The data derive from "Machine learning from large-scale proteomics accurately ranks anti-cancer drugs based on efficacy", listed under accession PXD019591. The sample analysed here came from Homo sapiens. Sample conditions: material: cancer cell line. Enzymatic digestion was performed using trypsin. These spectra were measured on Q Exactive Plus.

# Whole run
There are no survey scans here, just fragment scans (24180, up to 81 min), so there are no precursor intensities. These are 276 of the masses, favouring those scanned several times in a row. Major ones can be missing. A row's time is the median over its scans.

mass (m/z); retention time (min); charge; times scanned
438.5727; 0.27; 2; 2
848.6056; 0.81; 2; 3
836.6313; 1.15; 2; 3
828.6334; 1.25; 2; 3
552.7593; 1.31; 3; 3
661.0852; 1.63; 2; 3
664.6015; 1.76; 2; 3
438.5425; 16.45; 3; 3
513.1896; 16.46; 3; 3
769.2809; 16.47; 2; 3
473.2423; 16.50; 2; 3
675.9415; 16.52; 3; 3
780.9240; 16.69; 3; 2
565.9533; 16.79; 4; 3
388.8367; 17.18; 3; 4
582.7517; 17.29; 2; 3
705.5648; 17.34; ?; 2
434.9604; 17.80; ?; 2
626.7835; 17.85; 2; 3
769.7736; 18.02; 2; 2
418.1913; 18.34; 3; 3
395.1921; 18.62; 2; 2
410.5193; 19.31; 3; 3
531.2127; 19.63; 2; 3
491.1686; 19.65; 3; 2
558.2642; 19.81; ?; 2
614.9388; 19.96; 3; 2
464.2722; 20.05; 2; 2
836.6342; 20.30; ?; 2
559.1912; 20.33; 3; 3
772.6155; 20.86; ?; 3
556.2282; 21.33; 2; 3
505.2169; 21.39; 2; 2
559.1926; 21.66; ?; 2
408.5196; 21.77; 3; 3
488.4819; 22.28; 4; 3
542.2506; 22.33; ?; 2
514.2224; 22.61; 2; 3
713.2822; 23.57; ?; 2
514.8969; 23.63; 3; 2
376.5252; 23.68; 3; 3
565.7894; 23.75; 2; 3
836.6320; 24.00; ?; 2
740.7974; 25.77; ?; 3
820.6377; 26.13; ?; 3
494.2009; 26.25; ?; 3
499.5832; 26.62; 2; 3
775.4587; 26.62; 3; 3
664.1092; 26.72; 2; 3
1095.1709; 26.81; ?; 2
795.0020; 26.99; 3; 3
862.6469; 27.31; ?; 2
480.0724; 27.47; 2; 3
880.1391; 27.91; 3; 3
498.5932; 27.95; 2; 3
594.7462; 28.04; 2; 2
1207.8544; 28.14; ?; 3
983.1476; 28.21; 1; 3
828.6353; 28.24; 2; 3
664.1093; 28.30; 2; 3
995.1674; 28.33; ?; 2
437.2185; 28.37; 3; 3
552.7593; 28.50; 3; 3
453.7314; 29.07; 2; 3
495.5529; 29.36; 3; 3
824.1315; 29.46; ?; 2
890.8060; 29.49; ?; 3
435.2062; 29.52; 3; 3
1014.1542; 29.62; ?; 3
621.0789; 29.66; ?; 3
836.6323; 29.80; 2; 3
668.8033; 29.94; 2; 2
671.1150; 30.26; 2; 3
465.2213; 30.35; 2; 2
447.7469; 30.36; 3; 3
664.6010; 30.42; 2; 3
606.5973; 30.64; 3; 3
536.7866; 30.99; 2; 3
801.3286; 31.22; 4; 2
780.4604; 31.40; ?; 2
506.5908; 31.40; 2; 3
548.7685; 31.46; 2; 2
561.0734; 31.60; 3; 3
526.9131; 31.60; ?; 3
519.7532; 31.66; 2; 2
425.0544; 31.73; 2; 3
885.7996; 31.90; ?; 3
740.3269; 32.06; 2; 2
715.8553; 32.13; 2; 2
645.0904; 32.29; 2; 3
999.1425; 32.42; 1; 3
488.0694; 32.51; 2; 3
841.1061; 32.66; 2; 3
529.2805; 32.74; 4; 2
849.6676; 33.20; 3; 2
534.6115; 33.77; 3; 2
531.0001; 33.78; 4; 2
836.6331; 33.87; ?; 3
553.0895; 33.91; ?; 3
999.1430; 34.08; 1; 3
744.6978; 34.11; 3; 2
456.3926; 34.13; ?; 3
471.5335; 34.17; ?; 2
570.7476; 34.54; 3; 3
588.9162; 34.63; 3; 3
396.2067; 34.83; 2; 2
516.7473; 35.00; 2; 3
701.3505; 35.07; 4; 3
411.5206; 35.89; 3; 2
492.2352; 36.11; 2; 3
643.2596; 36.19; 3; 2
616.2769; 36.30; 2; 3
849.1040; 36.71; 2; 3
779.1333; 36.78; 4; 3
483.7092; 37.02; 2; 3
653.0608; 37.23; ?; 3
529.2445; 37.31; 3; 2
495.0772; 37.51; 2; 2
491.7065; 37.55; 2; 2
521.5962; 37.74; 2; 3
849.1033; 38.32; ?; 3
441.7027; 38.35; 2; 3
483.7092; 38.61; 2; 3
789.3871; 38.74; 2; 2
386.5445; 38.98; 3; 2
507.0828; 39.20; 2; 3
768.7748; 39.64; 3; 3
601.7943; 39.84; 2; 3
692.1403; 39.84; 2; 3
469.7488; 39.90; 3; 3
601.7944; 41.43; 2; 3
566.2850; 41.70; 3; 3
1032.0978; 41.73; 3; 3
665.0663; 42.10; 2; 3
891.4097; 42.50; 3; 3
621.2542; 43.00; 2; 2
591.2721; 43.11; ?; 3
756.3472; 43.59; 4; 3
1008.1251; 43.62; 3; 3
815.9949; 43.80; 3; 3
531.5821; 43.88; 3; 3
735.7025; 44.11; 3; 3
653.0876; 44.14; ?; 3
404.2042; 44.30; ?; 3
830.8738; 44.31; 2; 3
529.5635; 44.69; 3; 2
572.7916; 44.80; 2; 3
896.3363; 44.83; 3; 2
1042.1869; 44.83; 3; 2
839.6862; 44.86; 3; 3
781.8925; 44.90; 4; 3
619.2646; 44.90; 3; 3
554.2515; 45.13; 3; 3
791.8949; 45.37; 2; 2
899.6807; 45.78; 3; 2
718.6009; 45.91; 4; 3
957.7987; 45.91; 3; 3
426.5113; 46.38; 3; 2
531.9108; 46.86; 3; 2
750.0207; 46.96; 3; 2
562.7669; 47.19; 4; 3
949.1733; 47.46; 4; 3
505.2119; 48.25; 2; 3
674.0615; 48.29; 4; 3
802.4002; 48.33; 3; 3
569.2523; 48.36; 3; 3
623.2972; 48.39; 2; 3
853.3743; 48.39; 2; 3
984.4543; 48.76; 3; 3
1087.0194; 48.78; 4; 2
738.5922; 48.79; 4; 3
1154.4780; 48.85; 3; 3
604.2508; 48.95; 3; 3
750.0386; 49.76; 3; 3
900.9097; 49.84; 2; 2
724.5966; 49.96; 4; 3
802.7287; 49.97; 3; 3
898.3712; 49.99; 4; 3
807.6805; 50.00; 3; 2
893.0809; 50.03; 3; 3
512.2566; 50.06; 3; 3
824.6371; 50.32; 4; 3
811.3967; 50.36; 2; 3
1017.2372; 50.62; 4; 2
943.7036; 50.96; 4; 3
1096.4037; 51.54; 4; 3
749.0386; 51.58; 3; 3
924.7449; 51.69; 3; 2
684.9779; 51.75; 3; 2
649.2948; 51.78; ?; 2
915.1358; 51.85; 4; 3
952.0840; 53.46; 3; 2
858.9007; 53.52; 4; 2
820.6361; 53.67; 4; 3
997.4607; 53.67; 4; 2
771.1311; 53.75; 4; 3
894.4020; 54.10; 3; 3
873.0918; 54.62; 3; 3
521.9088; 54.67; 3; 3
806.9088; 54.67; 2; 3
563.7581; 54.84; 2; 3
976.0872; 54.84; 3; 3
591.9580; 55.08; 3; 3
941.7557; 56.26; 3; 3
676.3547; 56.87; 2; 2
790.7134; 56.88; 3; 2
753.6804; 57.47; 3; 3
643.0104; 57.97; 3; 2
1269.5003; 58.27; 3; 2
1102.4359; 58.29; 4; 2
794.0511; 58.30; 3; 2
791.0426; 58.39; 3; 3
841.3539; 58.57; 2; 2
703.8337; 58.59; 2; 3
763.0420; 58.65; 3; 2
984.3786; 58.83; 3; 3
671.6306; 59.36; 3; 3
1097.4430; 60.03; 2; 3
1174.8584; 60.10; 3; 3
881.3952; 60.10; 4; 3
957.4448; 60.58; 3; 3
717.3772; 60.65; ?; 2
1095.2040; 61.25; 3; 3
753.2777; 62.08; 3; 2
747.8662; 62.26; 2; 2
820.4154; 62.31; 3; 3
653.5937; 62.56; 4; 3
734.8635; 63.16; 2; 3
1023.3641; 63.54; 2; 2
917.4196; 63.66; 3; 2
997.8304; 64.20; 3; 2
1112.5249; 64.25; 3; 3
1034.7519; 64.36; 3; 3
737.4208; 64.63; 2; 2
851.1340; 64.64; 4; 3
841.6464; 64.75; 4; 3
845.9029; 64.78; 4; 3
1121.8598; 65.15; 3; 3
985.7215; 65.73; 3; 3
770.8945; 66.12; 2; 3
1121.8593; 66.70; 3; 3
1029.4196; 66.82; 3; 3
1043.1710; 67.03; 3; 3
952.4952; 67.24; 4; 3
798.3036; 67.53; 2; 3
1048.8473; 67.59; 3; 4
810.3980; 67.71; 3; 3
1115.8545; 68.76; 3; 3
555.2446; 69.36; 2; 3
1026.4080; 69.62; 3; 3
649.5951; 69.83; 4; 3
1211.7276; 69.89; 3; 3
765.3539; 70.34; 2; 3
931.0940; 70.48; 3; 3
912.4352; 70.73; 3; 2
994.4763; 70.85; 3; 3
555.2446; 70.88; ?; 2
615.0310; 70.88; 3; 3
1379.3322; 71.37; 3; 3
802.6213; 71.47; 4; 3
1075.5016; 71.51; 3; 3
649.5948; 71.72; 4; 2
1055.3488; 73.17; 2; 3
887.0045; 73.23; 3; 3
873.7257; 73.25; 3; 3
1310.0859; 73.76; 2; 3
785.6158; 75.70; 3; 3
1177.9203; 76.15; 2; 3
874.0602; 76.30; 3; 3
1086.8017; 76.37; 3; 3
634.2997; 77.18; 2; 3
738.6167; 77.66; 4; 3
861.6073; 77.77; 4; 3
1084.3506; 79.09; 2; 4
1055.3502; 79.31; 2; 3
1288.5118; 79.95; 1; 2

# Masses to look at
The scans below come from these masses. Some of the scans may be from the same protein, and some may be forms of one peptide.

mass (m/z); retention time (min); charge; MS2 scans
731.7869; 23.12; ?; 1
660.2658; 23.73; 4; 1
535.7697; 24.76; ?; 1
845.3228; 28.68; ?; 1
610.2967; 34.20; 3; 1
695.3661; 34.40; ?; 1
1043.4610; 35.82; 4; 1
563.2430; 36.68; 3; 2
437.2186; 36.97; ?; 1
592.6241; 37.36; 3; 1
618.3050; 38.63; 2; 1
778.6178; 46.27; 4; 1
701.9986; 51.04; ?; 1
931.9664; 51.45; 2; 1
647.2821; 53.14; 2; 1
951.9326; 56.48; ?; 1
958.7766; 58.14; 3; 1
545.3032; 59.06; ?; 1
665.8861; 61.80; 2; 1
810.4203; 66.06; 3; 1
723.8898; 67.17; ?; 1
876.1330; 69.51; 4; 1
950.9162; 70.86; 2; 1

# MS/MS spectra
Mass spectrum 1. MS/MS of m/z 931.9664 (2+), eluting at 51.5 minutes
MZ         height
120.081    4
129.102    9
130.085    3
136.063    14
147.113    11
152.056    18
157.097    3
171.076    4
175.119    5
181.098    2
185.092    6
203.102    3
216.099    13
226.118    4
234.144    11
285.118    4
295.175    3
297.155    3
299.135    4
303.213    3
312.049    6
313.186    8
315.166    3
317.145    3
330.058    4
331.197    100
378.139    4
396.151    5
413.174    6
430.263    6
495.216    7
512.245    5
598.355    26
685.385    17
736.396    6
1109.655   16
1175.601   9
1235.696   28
Match: GGTSQVGS[+79.9663]PTLLSPAVPSK
Confidence: good, 90%
Competing matches: GGTS[+79.9663]QVGSPTLLSPAVPSK (speculative, 5%)
Source protein: Structure-specific endonuclease subunit SLX4 (SLX4, Q8IY92)
Annotation, assuming the first: y(1) (147.113), y(2) (234.144), y(3) (331.197), y(4) (430.263), y(6) (598.355), y(7) (685.385), y(11) (1109.655), b(3) (216.099), y(1)-H2O (129.102), y(1)-NH3 (130.085), y(3)-H2O (313.186), y(13)-H3PO4 (1235.696), b(4)-H2O (285.118), b(5)-H2O (413.174), b(6)-H2O (512.245), int VG (157.097), int SP (185.092), int SQV-H2O (297.155), int TSQ-H2O (299.135), int SQV (315.166), int TSQ (317.145)

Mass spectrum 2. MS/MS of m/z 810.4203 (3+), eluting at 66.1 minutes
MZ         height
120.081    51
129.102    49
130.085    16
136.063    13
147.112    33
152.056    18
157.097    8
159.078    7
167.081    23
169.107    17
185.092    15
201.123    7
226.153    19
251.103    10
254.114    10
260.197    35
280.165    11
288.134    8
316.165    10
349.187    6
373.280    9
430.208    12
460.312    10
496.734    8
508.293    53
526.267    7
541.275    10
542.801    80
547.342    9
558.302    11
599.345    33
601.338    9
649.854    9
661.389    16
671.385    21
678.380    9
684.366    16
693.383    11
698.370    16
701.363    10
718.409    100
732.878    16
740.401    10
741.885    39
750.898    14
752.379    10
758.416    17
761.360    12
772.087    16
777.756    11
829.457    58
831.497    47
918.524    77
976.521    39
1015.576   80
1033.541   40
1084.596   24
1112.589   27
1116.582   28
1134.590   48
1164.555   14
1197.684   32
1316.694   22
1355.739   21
Match: KPAFNLSAFGTLS[+79.9663]PSLGNSSILK
Confidence: firm, 99%
Source protein: Nuclear pore complex protein Nup153 (NUP153, P49790)
Annotation: y(1) (147.112), y(2) (260.197), y(3) (373.280), y(4) (460.312), y(5) (547.342), y(6) (661.389), y(7) (718.409), y(8) (831.497), y(9) (918.524), y(10) (1015.576), y(10)^2 (508.293), b(2) (226.153), b(5) (558.302), b(6) (671.385), b(7) (758.416), b(8) (829.457), b(9) (976.521), b(10) (1033.541), b(11) (1134.590), y(1)-H2O (129.102), y(1)-NH3 (130.085), y(11)-H3PO4 (1084.596), y(11)-H2O (1164.555), y(11)-H3PO4^2 (542.801), y(12)-H3PO4 (1197.684), y(12)-H3PO4^2 (599.345), y(14)-H3PO4 (1355.739), y(14)-H3PO4^2 (678.380), b(3)-NH3 (280.165), b(5)-NH3 (541.275), b(7)-H2O (740.401), b(11)-H2O (1116.582), b(13)-H3PO4 (1316.694), b(15)-H3PO4^2 (750.898), p-H3PO4^3 (777.756), int PS-CO (157.097), int SA (159.078), int PS-H2O (167.081), int PS (185.092), int LS (201.123), int PAF (316.165), int PAFN (430.208), imm. F (120.081)

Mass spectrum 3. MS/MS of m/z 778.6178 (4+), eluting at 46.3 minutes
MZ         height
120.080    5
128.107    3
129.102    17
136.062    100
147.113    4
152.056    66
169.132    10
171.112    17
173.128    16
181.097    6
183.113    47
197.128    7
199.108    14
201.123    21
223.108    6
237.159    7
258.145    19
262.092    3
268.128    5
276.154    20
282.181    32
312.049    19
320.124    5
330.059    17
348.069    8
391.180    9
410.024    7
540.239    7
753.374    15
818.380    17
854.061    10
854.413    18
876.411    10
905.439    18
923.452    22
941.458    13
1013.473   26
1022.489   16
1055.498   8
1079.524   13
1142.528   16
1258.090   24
Match: VTVPTSGNTIES[+79.9663]PLHENISNSTSFKDEK
Confidence: fair, 80%
Source protein: Angiogenic factor with G patch and FHA domains 1 (AGGF1, Q8N302), if the peptide is right
Annotation: y(1) (147.113), y(2) (276.154), y(3) (391.180), y(6) (753.374), y(7) (854.413), y(8) (941.458), y(9) (1055.498), y(10) (1142.528), y(14)^2 (818.380), y(16)^2 (923.452), b(2) (201.123), y(1)-H2O (129.102), y(2)-H2O (258.145), y(18)-H3PO4^2 (1022.489), b(2)-H2O (183.113), b(3)-H2O (282.181), a(2) (173.128), int VP-CO (169.132), int PT-CO (171.112), int PT-H2O (181.097), int VP (197.128), int PT (199.108), imm. F (120.080)

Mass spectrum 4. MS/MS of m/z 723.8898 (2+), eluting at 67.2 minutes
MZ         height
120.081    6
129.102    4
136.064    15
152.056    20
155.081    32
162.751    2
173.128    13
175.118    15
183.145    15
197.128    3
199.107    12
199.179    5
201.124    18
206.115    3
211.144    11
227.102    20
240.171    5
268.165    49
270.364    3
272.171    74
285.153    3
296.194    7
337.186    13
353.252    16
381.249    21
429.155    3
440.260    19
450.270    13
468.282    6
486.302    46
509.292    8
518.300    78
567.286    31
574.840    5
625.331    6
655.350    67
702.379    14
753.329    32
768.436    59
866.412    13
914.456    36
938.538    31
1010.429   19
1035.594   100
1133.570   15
Match: LSLPGLLSQVS[+79.9663]PR
Confidence: firm, 98%
Source protein: Alsin (ALS2, Q96Q42)
Annotation: y(1) (175.118), y(2) (272.171), y(6) (753.329), y(7) (866.412), y(10) (1133.570), y(10)^2 (567.286), b(2) (201.124), b(5) (468.282), y(4)-H3PO4 (440.260), y(6)-H3PO4 (655.350), y(7)-H3PO4 (768.436), y(9)-H3PO4 (938.538), y(10)-H3PO4 (1035.594), y(10)-H3PO4^2 (518.300), y(11)-H3PO4^2 (574.840), b(3)-H2O (296.194), b(5)-H2O (450.270), a(2) (173.128), int PG (155.081), int LP (211.144), int LPG (268.165), int LPGL (381.249)

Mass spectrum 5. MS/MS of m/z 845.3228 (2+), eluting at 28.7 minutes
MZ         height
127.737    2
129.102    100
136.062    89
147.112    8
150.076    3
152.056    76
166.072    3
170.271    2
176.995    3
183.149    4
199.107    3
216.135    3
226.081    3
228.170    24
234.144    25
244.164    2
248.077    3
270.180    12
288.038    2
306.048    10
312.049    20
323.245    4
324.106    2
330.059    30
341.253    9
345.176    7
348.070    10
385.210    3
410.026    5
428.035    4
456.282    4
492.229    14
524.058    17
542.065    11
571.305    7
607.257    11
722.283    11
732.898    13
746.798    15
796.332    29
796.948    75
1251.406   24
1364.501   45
Match: VKLDDDS[+79.9663]DDDEESK
Confidence: firm, 99%
Source protein: Splicing factor, suppressor of white-apricot homolog (SFSWAP, Q12872)
Annotation: y(1) (147.112), y(2) (234.144), y(4) (492.229), y(5) (607.257), y(6) (722.283), b(2) (228.170), b(3) (341.253), b(4) (456.282), b(5) (571.305), y(1)-H2O (129.102), y(2)-H2O (216.135), y(3)-H2O (345.176), y(11)-H3PO4 (1251.406), y(12)-H3PO4 (1364.501), y(13)-H3PO4^2 (746.798), b(3)-H2O (323.245), p-H3PO4^2 (796.332)

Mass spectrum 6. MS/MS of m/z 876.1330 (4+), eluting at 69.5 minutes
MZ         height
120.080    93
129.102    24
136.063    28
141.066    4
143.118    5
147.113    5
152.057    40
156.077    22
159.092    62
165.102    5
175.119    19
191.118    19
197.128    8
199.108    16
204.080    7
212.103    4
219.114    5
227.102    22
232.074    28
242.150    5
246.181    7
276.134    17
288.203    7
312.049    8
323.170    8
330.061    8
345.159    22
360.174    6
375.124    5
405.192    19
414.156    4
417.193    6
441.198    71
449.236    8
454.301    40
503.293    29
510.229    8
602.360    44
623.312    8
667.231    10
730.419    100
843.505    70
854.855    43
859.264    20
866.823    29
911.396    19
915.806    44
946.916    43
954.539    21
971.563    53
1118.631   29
Match: KTS[+79.9663]DDGGDS[+79.9663]PEHDTDIPEVDLFQLQVNTLR
Confidence: tentative, 40%
Competing matches: KT[+79.9663]SDDGGDS[+79.9663]PEHDTDIPEVDLFQLQVNTLR (speculative, 25%); KTSDDGGDS[+79.9663]PEHDT[+79.9663]DIPEVDLFQLQVNTLR (speculative, 10%); KT[+79.9663]S[+79.9663]DDGGDSPEHDTDIPEVDLFQLQVNTLR (speculative, 5%)
Source protein: Histone deacetylase complex subunit SAP30L (SAP30L, Q9HAJ7)
Annotation, assuming the first: y(1) (175.119), y(2) (288.203), y(4) (503.293), y(5) (602.360), y(6) (730.419), y(7) (843.505), y(8) (971.563), y(9) (1118.631), b(15)^2 (859.264), b(16)^2 (915.806), y(8)-NH3 (954.539), b(16)-H3PO4^2 (866.823), int PE-CO (199.108), int PE (227.102), int QL (242.150), int FQ (276.134), int PEVD (441.198), imm. F (120.080)

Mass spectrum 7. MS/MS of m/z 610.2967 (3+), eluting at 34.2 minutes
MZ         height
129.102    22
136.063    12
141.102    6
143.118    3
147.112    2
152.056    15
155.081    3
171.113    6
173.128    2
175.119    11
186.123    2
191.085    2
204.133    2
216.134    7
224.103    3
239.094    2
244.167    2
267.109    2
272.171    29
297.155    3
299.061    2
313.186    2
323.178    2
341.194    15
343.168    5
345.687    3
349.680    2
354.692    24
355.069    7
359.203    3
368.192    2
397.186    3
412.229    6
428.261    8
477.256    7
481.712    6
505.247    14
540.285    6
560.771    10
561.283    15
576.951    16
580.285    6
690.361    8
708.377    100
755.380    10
Match: MSKPGS[+79.9663]PGSVIPAQAHGK
Confidence: tentative, 45%
Competing matches: MSKPGSPGS[+79.9663]VIPAQAHGK (speculative, 35%); MS[+79.9663]KPGSPGSVIPAQAHGK (speculative, 10%)
Source protein: Inactive histone-lysine N-methyltransferase 2E (KMT2E, Q8IZD2)
Annotation, assuming the first: y(1) (147.112), y(2) (204.133), y(3) (341.194), y(4) (412.229), y(5) (540.285), y(7) (708.377), y(7)^2 (354.692), y(1)-H2O (129.102), y(2)-H2O (186.123), a(2) (191.085), int PAQ (297.155), int SKP (313.186), int PAQA (368.192), int PAQAH (505.247)

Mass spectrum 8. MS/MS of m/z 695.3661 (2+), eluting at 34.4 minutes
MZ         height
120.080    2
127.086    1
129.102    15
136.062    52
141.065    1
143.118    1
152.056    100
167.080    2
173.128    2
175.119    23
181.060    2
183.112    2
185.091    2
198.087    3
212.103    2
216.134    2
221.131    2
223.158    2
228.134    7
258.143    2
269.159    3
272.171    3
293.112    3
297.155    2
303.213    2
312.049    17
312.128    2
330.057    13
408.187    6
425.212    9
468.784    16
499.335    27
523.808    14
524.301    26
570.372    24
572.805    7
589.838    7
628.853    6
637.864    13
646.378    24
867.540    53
Match: LNQS[+79.9663]PSLAPVKR
Confidence: firm, 99%
Source protein: Activity-dependent neuroprotector homeobox protein (ADNP, Q9H2P0)
Annotation: y(1) (175.119), y(2) (303.213), y(4) (499.335), y(5) (570.372), y(8) (867.540), b(2) (228.134), y(9)-H3PO4^2 (468.784), y(11)-H3PO4^2 (589.838), b(4)-H3PO4 (425.212), p-H3PO4^2 (646.378)

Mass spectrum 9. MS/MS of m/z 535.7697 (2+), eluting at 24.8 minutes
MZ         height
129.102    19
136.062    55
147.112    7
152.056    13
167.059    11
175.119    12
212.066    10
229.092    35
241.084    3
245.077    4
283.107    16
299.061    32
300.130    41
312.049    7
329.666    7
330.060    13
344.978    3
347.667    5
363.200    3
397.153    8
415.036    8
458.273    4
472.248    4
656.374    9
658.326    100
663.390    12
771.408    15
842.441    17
Match: NNALPSNNAR
Confidence: good, 90%
Source protein: NEDD4-binding protein 2-like 1 (N4BP2L1, Q5TBK1)
Annotation: y(1) (175.119), y(6) (658.326), y(6)^2 (329.666), y(7) (771.408), y(8) (842.441), b(2) (229.092), b(3) (300.130), b(2)-NH3 (212.066)

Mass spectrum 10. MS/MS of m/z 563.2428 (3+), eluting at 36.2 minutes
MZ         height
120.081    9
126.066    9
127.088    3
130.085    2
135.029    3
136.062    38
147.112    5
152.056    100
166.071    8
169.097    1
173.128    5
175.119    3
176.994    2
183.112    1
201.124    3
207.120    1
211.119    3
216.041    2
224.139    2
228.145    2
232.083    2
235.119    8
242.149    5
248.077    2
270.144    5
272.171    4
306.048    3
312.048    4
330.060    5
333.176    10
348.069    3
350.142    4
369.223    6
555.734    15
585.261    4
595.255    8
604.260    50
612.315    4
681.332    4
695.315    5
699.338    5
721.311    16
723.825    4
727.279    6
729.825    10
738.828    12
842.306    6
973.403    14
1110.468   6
Match: ARPATDSFDDY[+79.9663]PPR
Confidence: good, 90%
Source protein: Eukaryotic translation initiation factor 4B (EIF4B, P23588)
Annotation: y(1) (175.119), y(2) (272.171), y(3) (369.223), y(5) (727.279), y(6) (842.306), b(2) (228.145), b(7) (699.338), b(2)-NH3 (211.119), b(7)-H2O (681.332), imm. F (120.081), imm. Y(ph) (216.041)

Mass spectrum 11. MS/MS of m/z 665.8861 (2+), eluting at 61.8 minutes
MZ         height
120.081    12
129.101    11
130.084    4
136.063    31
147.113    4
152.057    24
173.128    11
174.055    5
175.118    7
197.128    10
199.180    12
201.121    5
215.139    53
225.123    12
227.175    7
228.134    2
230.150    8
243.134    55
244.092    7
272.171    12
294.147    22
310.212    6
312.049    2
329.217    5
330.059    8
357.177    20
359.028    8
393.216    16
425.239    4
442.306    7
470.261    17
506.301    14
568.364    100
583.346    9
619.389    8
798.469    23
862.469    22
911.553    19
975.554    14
Match: ELIINEILVM[+15.9949]K
Confidence: firm, 99%
Source protein: Serine/threonine-protein kinase PAK 2 (PAK2, Q13177)
Annotation: y(1) (147.113), y(2) (294.147), y(3) (393.216), y(4) (506.301), y(5) (619.389), y(7) (862.469), y(8) (975.554), b(2) (243.134), b(5) (583.346), y(1)-H2O (129.101), y(1)-NH3 (130.084), y(2)-CH4SO (230.150), y(3)-CH4SO (329.217), y(7)-CH4SO (798.469), y(8)-CH4SO (911.553), b(2)-H2O (225.123), a(2) (215.139), int INE (357.177), int IINE (470.261)

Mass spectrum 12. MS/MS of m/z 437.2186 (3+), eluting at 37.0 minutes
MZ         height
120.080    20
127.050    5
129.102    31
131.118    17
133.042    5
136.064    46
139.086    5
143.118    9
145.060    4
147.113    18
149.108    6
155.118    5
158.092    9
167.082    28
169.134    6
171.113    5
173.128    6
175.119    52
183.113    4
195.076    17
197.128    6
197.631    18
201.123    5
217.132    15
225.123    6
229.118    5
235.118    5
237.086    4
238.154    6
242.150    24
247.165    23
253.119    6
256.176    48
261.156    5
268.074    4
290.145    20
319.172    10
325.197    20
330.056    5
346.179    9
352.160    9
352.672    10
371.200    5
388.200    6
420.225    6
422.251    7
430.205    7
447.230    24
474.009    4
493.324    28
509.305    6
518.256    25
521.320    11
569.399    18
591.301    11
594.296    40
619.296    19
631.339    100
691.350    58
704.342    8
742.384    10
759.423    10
Match: RVS[+79.9663]PVPFQSGR
Confidence: firm, 99%
Source protein: Mitogen-activated protein kinase kinase kinase 1 (MAP3K1, Q13233)
Annotation: y(1) (175.119), y(3) (319.172), y(4) (447.230), y(5) (594.296), y(6) (691.350), y(6)^2 (346.179), y(9)^3 (352.160), b(2) (256.176), b(5) (619.296), y(1)-NH3 (158.092), y(4)-NH3 (430.205), b(2)-NH3^2 (120.080), b(3)-H3PO4 (325.197), b(4)-H3PO4 (422.251), b(5)-H3PO4 (521.320), a(5) (591.301)

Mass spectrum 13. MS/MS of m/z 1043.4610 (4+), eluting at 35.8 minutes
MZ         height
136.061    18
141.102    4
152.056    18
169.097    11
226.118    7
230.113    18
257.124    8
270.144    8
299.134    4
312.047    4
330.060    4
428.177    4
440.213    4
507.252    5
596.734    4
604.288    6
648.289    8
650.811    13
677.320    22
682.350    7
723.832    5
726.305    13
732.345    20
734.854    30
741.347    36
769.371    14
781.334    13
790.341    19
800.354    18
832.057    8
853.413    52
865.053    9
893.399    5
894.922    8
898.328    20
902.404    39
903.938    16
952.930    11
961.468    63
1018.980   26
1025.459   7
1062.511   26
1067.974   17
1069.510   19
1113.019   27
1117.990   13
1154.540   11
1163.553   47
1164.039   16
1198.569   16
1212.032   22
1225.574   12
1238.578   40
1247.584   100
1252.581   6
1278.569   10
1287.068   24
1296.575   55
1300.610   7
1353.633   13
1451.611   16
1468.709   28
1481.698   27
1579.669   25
Match: TQS[+79.9663]EESRPQSLQQPATSTTETPAS[+79.9663]PAHTTPQTQSTSGR
Confidence: fair, 70%
Competing matches: TQSEES[+79.9663]RPQSLQQPATSTTETPAS[+79.9663]PAHTTPQTQSTSGR (speculative, 20%)
Source protein: Cyclic AMP-dependent transcription factor ATF-2 (ATF2, P15336)
Annotation, assuming the first: y(5) (507.252), y(9) (961.468), y(10) (1062.511), y(11) (1163.553), y(12) (1300.610), y(12)^2 (650.811), y(14) (1468.709), y(14)^2 (734.854), y(17)^2 (902.404), y(18)^2 (952.930), y(20)^2 (1067.974), y(25)^2 (1296.575), b(2) (230.113), b(7) (898.328), b(12) (1451.611), b(12)^2 (726.305), b(13) (1579.669), b(13)^2 (790.341), y(15)-H3PO4^2 (769.371), y(17)-H3PO4^2 (853.413), y(17)-H2O^2 (893.399), y(18)-H3PO4^2 (903.938), y(21)-H3PO4^2 (1069.510), y(22)-H3PO4^2 (1113.019), y(25)-H3PO4^2 (1247.584), b(3)-H3PO4 (299.134), b(4)-H3PO4 (428.177), b(7)-H3PO4 (800.354), b(9)-H3PO4 (1025.459), b(10)-H2O^2 (596.734), b(11)-H3PO4 (1225.574), b(12)-H3PO4 (1353.633), b(12)-H3PO4^2 (677.320), b(13)-H3PO4 (1481.698), b(13)-H3PO4^2 (741.347), b(13)-H2O^2 (781.334), p-H3PO4^4 (1018.980), int PA-CO (141.102), int PA (169.097), int PQ (226.118), int QQ (257.124), int PAT (270.144), int PQSLQQ (682.350)

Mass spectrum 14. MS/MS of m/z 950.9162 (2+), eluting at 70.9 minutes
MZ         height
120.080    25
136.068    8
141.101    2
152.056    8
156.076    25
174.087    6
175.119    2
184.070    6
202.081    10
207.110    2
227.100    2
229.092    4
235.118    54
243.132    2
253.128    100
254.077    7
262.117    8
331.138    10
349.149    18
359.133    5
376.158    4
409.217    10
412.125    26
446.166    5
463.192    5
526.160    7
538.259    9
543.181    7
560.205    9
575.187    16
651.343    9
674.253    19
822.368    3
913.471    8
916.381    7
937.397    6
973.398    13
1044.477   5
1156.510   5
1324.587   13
Match: NSFNNPAY[+79.9663]YVLEGVPH
Confidence: good, 95%
Source protein: Phosphatidylinositol 3,4,5-trisphosphate 5-phosphatase 2 (INPPL1, O15357)
Annotation: y(1) (156.076), y(2) (253.128), y(4) (409.217), y(5) (538.259), y(6) (651.343), y(8) (913.471), y(9) (1156.510), y(11) (1324.587), b(2) (202.081), b(3) (349.149), b(4) (463.192), y(2)-H2O (235.118), b(2)-H2O (184.070), b(3)-H2O (331.138), b(4)-NH3 (446.166), b(5)-NH3 (560.205), a(2) (174.087), int NN (229.092), int LE (243.132), int FN (262.117), int FNN (376.158), int PAY[+79.9663] (412.125), int PAY[+79.9663]Y (575.187), int PAY[+79.9663]YV (674.253), imm. F (120.080)

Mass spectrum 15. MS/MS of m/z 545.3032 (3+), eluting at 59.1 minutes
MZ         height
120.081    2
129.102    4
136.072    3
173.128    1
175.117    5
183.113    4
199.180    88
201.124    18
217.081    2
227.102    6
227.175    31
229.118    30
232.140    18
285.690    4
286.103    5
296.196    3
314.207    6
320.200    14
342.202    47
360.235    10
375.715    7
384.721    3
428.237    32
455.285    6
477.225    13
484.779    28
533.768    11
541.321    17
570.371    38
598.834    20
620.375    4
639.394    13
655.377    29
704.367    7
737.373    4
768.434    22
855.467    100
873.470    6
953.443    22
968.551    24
Match: IILDLISES[+79.9663]PIKGR
Confidence: firm, 99%
Source protein: Heterogeneous nuclear ribonucleoprotein K (HNRNPK, P61978)
Annotation: y(1) (175.117), y(2) (232.140), y(3) (360.235), y(5) (570.371), y(5)^2 (285.690), y(6) (737.373), y(8) (953.443), y(8)^2 (477.225), y(9)^2 (533.768), y(12)^2 (704.367), b(2) (227.175), b(4) (455.285), y(6)-H3PO4 (639.394), y(6)-H3PO4^2 (320.200), y(7)-H3PO4 (768.434), y(7)-H3PO4^2 (384.721), y(8)-H3PO4 (855.467), y(8)-H3PO4^2 (428.237), y(9)-H3PO4 (968.551), y(9)-H3PO4^2 (484.779), y(10)-H3PO4^2 (541.321), y(11)-H3PO4^2 (598.834), y(12)-H3PO4^2 (655.377), a(2) (199.180), int IS-CO (173.128), int IS-H2O (183.113), int IS (201.124), int SE (217.081), int LD (229.118), int LIS-H2O (296.196), int LIS (314.207), int ILD (342.202)

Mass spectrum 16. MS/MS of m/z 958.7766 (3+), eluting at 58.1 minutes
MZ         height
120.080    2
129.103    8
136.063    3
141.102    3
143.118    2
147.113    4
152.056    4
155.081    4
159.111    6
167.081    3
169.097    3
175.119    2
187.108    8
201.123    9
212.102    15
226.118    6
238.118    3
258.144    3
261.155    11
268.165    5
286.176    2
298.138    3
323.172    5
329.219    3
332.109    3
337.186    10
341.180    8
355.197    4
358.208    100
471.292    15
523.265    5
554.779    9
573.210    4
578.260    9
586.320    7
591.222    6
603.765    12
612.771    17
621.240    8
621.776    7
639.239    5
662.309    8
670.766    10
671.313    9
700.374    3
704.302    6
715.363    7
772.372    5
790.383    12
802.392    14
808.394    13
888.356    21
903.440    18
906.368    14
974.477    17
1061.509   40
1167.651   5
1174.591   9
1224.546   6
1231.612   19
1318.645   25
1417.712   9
Match: EVS[+79.9663]SRPST[+79.9663]PGLSVVSGISATSEDIPNK
Confidence: speculative, 35%
Competing matches: EVS[+79.9663]SRPS[+79.9663]TPGLSVVSGISATSEDIPNK (speculative, 15%); EVS[+79.9663]S[+79.9663]RPSTPGLSVVSGISATSEDIPNK (speculative, 10%); EVSS[+79.9663]RPST[+79.9663]PGLSVVSGISATSEDIPNK (speculative, 10%)
Source protein: GTPase-activating protein and VPS9 domain-containing protein 1 (GAPVD1, Q14C86), if the peptide is right
Annotation, assuming the first: y(1) (147.113), y(2) (261.155), y(3) (358.208), y(4) (471.292), y(5) (586.320), y(6) (715.363), y(7) (802.392), y(8) (903.440), y(9) (974.477), y(10) (1061.509), y(11) (1174.591), y(12) (1231.612), y(13) (1318.645), y(14) (1417.712), y(1)-H2O (129.103), y(3)-NH3 (341.180), b(3)-H3PO4 (298.138), b(5)-H2O (621.240), b(8)-H3PO4 (906.368), b(12)-H2O^2 (670.766), a(2) (201.123), int PG (155.081), int SV-CO (159.111), int SV-H2O (169.097), int SV (187.108), int PN (212.102), int GLS (258.144), int PGL (268.165), int SVV (286.176), int SED (332.109), int PGLS (355.197)

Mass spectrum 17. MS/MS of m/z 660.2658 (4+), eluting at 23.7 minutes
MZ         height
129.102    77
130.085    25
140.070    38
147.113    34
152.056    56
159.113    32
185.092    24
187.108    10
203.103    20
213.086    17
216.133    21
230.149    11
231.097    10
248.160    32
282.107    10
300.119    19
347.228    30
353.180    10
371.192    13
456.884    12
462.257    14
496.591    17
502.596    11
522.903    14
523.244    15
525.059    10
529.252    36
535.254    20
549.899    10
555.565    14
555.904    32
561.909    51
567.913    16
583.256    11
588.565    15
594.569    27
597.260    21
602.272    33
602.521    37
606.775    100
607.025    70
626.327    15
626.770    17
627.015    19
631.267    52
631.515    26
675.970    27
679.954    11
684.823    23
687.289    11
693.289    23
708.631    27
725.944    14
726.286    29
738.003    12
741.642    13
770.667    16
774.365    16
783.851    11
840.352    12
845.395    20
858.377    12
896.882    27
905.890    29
Match: ETSVS[+79.9663]KEDTDHEEKAS[+79.9663]NEDVTK
Confidence: tentative, 40%
Competing matches: ETS[+79.9663]VSKEDTDHEEKAS[+79.9663]NEDVTK (speculative, 35%); ETSVSKEDT[+79.9663]DHEEKAS[+79.9663]NEDVTK (speculative, 10%)
Source protein: PC4 and SFRS1-interacting protein (PSIP1, O75475)
Annotation, assuming the first: y(1) (147.113), y(2) (248.160), y(3) (347.228), y(4) (462.257), b(2) (231.097), y(1)-H2O (129.102), y(1)-NH3 (130.085), y(2)-H2O (230.149), y(7)-H3PO4 (774.365), y(8)-H3PO4 (845.395), y(12)-H3PO4^2 (684.823), b(2)-H2O (213.086), b(3)-H2O (300.119), b(8)-H3PO4 (858.377), a(2) (203.103)

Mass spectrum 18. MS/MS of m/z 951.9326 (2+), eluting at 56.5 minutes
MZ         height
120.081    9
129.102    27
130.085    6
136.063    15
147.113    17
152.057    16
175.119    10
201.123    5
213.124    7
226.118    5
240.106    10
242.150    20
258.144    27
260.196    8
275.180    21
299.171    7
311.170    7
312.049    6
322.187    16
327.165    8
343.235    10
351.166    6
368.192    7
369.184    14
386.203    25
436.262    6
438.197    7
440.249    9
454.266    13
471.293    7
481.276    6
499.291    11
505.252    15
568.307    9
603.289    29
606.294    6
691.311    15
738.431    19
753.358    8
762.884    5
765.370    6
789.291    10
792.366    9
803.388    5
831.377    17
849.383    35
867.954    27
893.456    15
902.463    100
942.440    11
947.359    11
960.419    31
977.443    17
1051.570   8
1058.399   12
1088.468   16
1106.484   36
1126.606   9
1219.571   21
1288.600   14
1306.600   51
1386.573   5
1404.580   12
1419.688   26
Match: SGLQLSLEQGTGENS[+79.9663]FR
Confidence: firm, 99%
Source protein: Nuclear autoantigen Sp-100 (SP100, P23497)
Annotation: y(1) (175.119), y(2) (322.187), y(6) (789.291), y(8) (947.359), y(12) (1404.580), b(3) (258.144), b(4) (386.203), b(5) (499.291), y(4)-H3PO4 (505.252), y(6)-H3PO4 (691.311), y(7)-H3PO4 (792.366), y(8)-H3PO4 (849.383), y(9)-H3PO4 (977.443), y(9)-NH3 (1058.399), y(10)-H3PO4 (1106.484), y(11)-H3PO4 (1219.571), y(12)-H3PO4 (1306.600), y(12)-H2O (1386.573), y(13)-H3PO4 (1419.688), b(4)-H2O (368.192), b(5)-H2O (481.276), b(6)-H2O (568.307), a(5) (471.293), int LS (201.123), int LQ (242.150), int GLQ (299.171), imm. F (120.081)

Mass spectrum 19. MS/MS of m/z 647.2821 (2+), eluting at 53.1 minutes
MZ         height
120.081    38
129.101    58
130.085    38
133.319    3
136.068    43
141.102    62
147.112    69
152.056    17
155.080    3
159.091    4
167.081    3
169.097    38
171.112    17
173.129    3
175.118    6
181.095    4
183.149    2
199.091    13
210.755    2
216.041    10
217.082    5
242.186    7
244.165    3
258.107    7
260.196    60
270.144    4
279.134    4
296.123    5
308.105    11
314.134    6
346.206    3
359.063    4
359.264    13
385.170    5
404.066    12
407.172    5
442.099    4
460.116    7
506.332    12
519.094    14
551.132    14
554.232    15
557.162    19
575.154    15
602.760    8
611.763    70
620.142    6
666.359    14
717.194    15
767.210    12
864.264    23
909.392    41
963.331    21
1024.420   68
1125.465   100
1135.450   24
Match: APTDY[+79.9663]C[+57.0215]FVLK
Confidence: firm, 99%
Source protein: Amyloid beta A4 precursor protein-binding family B member 1-interacting protein (APBB1IP, Q7Z5R6)
Annotation: y(1) (147.112), y(2) (260.196), y(3) (359.264), y(4) (506.332), y(5) (666.359), y(6) (909.392), y(7) (1024.420), y(8) (1125.465), y(9)^2 (611.763), b(2) (169.097), b(3) (270.144), b(4) (385.170), y(1)-H2O (129.101), y(1)-NH3 (130.085), y(2)-H2O (242.186), y(8)-H2O^2 (554.232), y(9)-H2O^2 (602.760), a(2) (141.102), int TD (217.082), int PTD-H2O (296.123), int C[+57.0215]F (308.105), int PTD (314.134), int DY[+79.9663] (359.063), int Y[+79.9663]C[+57.0215] (404.066), int C[+57.0215]FV (407.172), int DY[+79.9663]C[+57.0215] (519.094), int Y[+79.9663]C[+57.0215]F (551.132), int PTDY[+79.9663] (557.162), int TDY[+79.9663]C[+57.0215] (620.142), int PTDY[+79.9663]C[+57.0215] (717.194), int PTDY[+79.9663]C[+57.0215]F (864.264), imm. F (120.081), imm. Y(ph) (216.041)

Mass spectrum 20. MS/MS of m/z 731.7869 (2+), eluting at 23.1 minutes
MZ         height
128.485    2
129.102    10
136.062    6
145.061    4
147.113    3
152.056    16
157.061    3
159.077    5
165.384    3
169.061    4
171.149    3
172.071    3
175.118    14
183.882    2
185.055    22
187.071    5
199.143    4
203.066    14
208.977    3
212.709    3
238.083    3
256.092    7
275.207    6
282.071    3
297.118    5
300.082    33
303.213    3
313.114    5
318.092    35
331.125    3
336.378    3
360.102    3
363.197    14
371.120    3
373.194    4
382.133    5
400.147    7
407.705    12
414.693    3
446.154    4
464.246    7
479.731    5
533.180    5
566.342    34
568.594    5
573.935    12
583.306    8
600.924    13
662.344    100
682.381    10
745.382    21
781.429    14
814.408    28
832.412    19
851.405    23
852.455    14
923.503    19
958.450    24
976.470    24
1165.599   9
Match: DSDAGSST[+79.9663]PTTSTR
Confidence: firm, 98%
Source protein: SWI/SNF-related matrix-associated actin-dependent regulator of chromatin subfamily A member 4 (SMARCA4, P51532)
Annotation: y(1) (175.118), y(3) (363.197), y(4) (464.246), y(6) (662.344), b(2) (203.066), b(3) (318.092), b(5) (446.154), b(6) (533.180), y(7)-H3PO4 (745.382), y(7)-H3PO4^2 (373.194), y(8)-H3PO4 (832.412), y(10)-H3PO4 (976.470), b(2)-H2O (185.055), b(3)-H2O (300.082), b(4)-H2O (371.120), int GS (145.061), int DA-CO (159.077), int DA (187.071), int SDAG (331.125)

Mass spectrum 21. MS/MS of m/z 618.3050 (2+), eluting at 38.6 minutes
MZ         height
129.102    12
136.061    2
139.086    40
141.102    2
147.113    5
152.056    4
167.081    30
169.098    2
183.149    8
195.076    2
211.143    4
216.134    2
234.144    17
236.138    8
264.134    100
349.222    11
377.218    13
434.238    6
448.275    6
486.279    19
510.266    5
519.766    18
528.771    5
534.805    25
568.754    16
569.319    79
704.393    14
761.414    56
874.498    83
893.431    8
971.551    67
Match: S[+79.9663]PPLGGAQTISK
Confidence: firm, 99%
Source protein: Friend leukemia integration 1 transcription factor (FLI1, Q01543)
Annotation: y(1) (147.113), y(2) (234.144), y(4) (448.275), y(7) (704.393), y(8) (761.414), y(9) (874.498), y(10) (971.551), y(10)^2 (486.279), y(11)^2 (534.805), y(1)-H2O (129.102), y(2)-H2O (216.134), b(2)-H3PO4 (167.081), b(3)-H3PO4 (264.134), b(4)-H3PO4 (377.218), b(5)-H3PO4 (434.238), p-H3PO4^2 (569.319), int PL-CO (183.149), int PL (211.143)

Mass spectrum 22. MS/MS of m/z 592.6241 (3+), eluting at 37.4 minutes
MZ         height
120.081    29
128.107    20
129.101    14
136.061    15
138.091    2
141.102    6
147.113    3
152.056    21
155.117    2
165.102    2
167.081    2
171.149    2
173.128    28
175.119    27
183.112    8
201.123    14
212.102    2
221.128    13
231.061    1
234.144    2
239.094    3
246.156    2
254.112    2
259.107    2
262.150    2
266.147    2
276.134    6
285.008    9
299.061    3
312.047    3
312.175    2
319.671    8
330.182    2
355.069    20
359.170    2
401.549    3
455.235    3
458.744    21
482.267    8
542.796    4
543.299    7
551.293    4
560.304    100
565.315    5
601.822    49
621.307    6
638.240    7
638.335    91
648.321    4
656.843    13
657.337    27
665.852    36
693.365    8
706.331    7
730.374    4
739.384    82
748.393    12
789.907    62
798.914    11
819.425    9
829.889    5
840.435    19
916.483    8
Match: VTFQT[+79.9663]PLRDPQTHR
Confidence: firm, 99%
Source protein: Transforming acidic coiled-coil-containing protein 3 (TACC3, Q9Y6A5)
Annotation: y(1) (175.119), y(2) (312.175), y(5) (638.335), y(5)^2 (319.671), y(7)^2 (455.235), y(9)^2 (560.304), b(2) (201.123), y(5)-NH3 (621.307), y(9)-H2O^2 (551.293), y(10)-H3PO4^2 (601.822), y(11)-H3PO4^2 (665.852), y(11)-NH3^2 (706.331), y(12)-H3PO4^2 (739.384), y(13)-H3PO4^2 (789.907), y(13)-H2O^2 (829.889), b(2)-H2O (183.112), b(3)-H2O (330.182), a(2) (173.128), int FQ (276.134), imm. F (120.081)

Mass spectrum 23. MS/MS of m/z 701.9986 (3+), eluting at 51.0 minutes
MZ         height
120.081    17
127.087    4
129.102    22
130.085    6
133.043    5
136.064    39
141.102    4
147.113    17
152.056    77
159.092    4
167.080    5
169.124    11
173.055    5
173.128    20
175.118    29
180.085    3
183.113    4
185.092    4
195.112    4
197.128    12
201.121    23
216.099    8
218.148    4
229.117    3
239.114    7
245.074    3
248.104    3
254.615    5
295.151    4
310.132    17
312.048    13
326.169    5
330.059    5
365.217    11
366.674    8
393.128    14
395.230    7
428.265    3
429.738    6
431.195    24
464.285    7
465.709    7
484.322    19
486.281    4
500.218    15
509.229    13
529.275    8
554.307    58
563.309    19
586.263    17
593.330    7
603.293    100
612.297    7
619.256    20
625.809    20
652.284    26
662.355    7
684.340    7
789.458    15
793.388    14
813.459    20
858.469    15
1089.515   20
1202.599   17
Match: THDHQLESSLS[+79.9663]PVEVFAK
Confidence: firm, 98%
Source protein: Kinetochore-associated protein DSN1 homolog (DSN1, Q9H410)
Annotation: y(1) (147.113), y(2) (218.148), y(3) (365.217), y(3)^2 (183.113), y(4) (464.285), y(5) (593.330), y(7) (789.458), y(7)^2 (395.230), b(2) (239.114), b(5) (619.256), b(5)^2 (310.132), b(6)^2 (366.674), b(7)^2 (431.195), y(1)-H2O (129.102), y(1)-NH3 (130.085), y(2)-NH3 (201.121), y(8)-H3PO4 (858.469), y(8)-H3PO4^2 (429.738), y(9)-H3PO4^2 (486.281), b(8)-H2O^2 (465.709), b(9)-H2O^2 (509.229), int PVE (326.169), imm. F (120.081)

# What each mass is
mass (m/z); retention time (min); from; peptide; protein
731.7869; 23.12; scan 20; DSDAGSST[+79.9663]PTTSTR; SMARCA4
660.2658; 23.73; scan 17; ETSVS[+79.9663]KEDTDHEEKAS[+79.9663]NEDVTK (site uncertain); PSIP1
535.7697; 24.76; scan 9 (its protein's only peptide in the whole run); NNALPSNNAR; N4BP2L1 (rests on one peptide)
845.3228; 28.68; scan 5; VKLDDDS[+79.9663]DDDEESK; SFSWAP
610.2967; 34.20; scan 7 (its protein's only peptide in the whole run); MSKPGS[+79.9663]PGSVIPAQAHGK (site uncertain); KMT2E (rests on one peptide)
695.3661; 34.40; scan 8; LNQS[+79.9663]PSLAPVKR; ADNP
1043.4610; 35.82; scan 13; TQS[+79.9663]EESRPQSLQQPATSTTETPAS[+79.9663]PAHTTPQTQSTSGR (site uncertain); ATF2
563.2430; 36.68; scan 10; ARPATDSFDDY[+79.9663]PPR; EIF4B
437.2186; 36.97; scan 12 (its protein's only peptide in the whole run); RVS[+79.9663]PVPFQSGR; MAP3K1 (rests on one peptide)
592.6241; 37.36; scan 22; VTFQT[+79.9663]PLRDPQTHR; TACC3
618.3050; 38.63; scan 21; S[+79.9663]PPLGGAQTISK; FLI1
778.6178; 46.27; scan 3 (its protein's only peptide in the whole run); VTVPTSGNTIES[+79.9663]PLHENISNSTSFKDEK (uncertain); AGGF1, if the peptide is right (rests on one peptide)
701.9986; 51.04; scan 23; THDHQLESSLS[+79.9663]PVEVFAK; DSN1
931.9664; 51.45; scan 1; GGTSQVGS[+79.9663]PTLLSPAVPSK (site uncertain); SLX4
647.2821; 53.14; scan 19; APTDY[+79.9663]C[+57.0215]FVLK; APBB1IP
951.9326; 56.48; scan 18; SGLQLSLEQGTGENS[+79.9663]FR; SP100
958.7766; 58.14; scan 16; EVS[+79.9663]SRPST[+79.9663]PGLSVVSGISATSEDIPNK (only a guess); GAPVD1, if the peptide is right
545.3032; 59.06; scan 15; IILDLISES[+79.9663]PIKGR; HNRNPK
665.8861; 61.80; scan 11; ELIINEILVM[+15.9949]K; PAK2
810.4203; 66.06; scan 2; KPAFNLSAFGTLS[+79.9663]PSLGNSSILK; NUP153
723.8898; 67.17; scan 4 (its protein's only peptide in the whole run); LSLPGLLSQVS[+79.9663]PR; ALS2 (rests on one peptide)
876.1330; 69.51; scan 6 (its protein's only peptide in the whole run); KTS[+79.9663]DDGGDS[+79.9663]PEHDTDIPEVDLFQLQVNTLR (site uncertain); SAP30L (rests on one peptide)
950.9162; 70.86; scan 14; NSFNNPAY[+79.9663]YVLEGVPH; INPPL1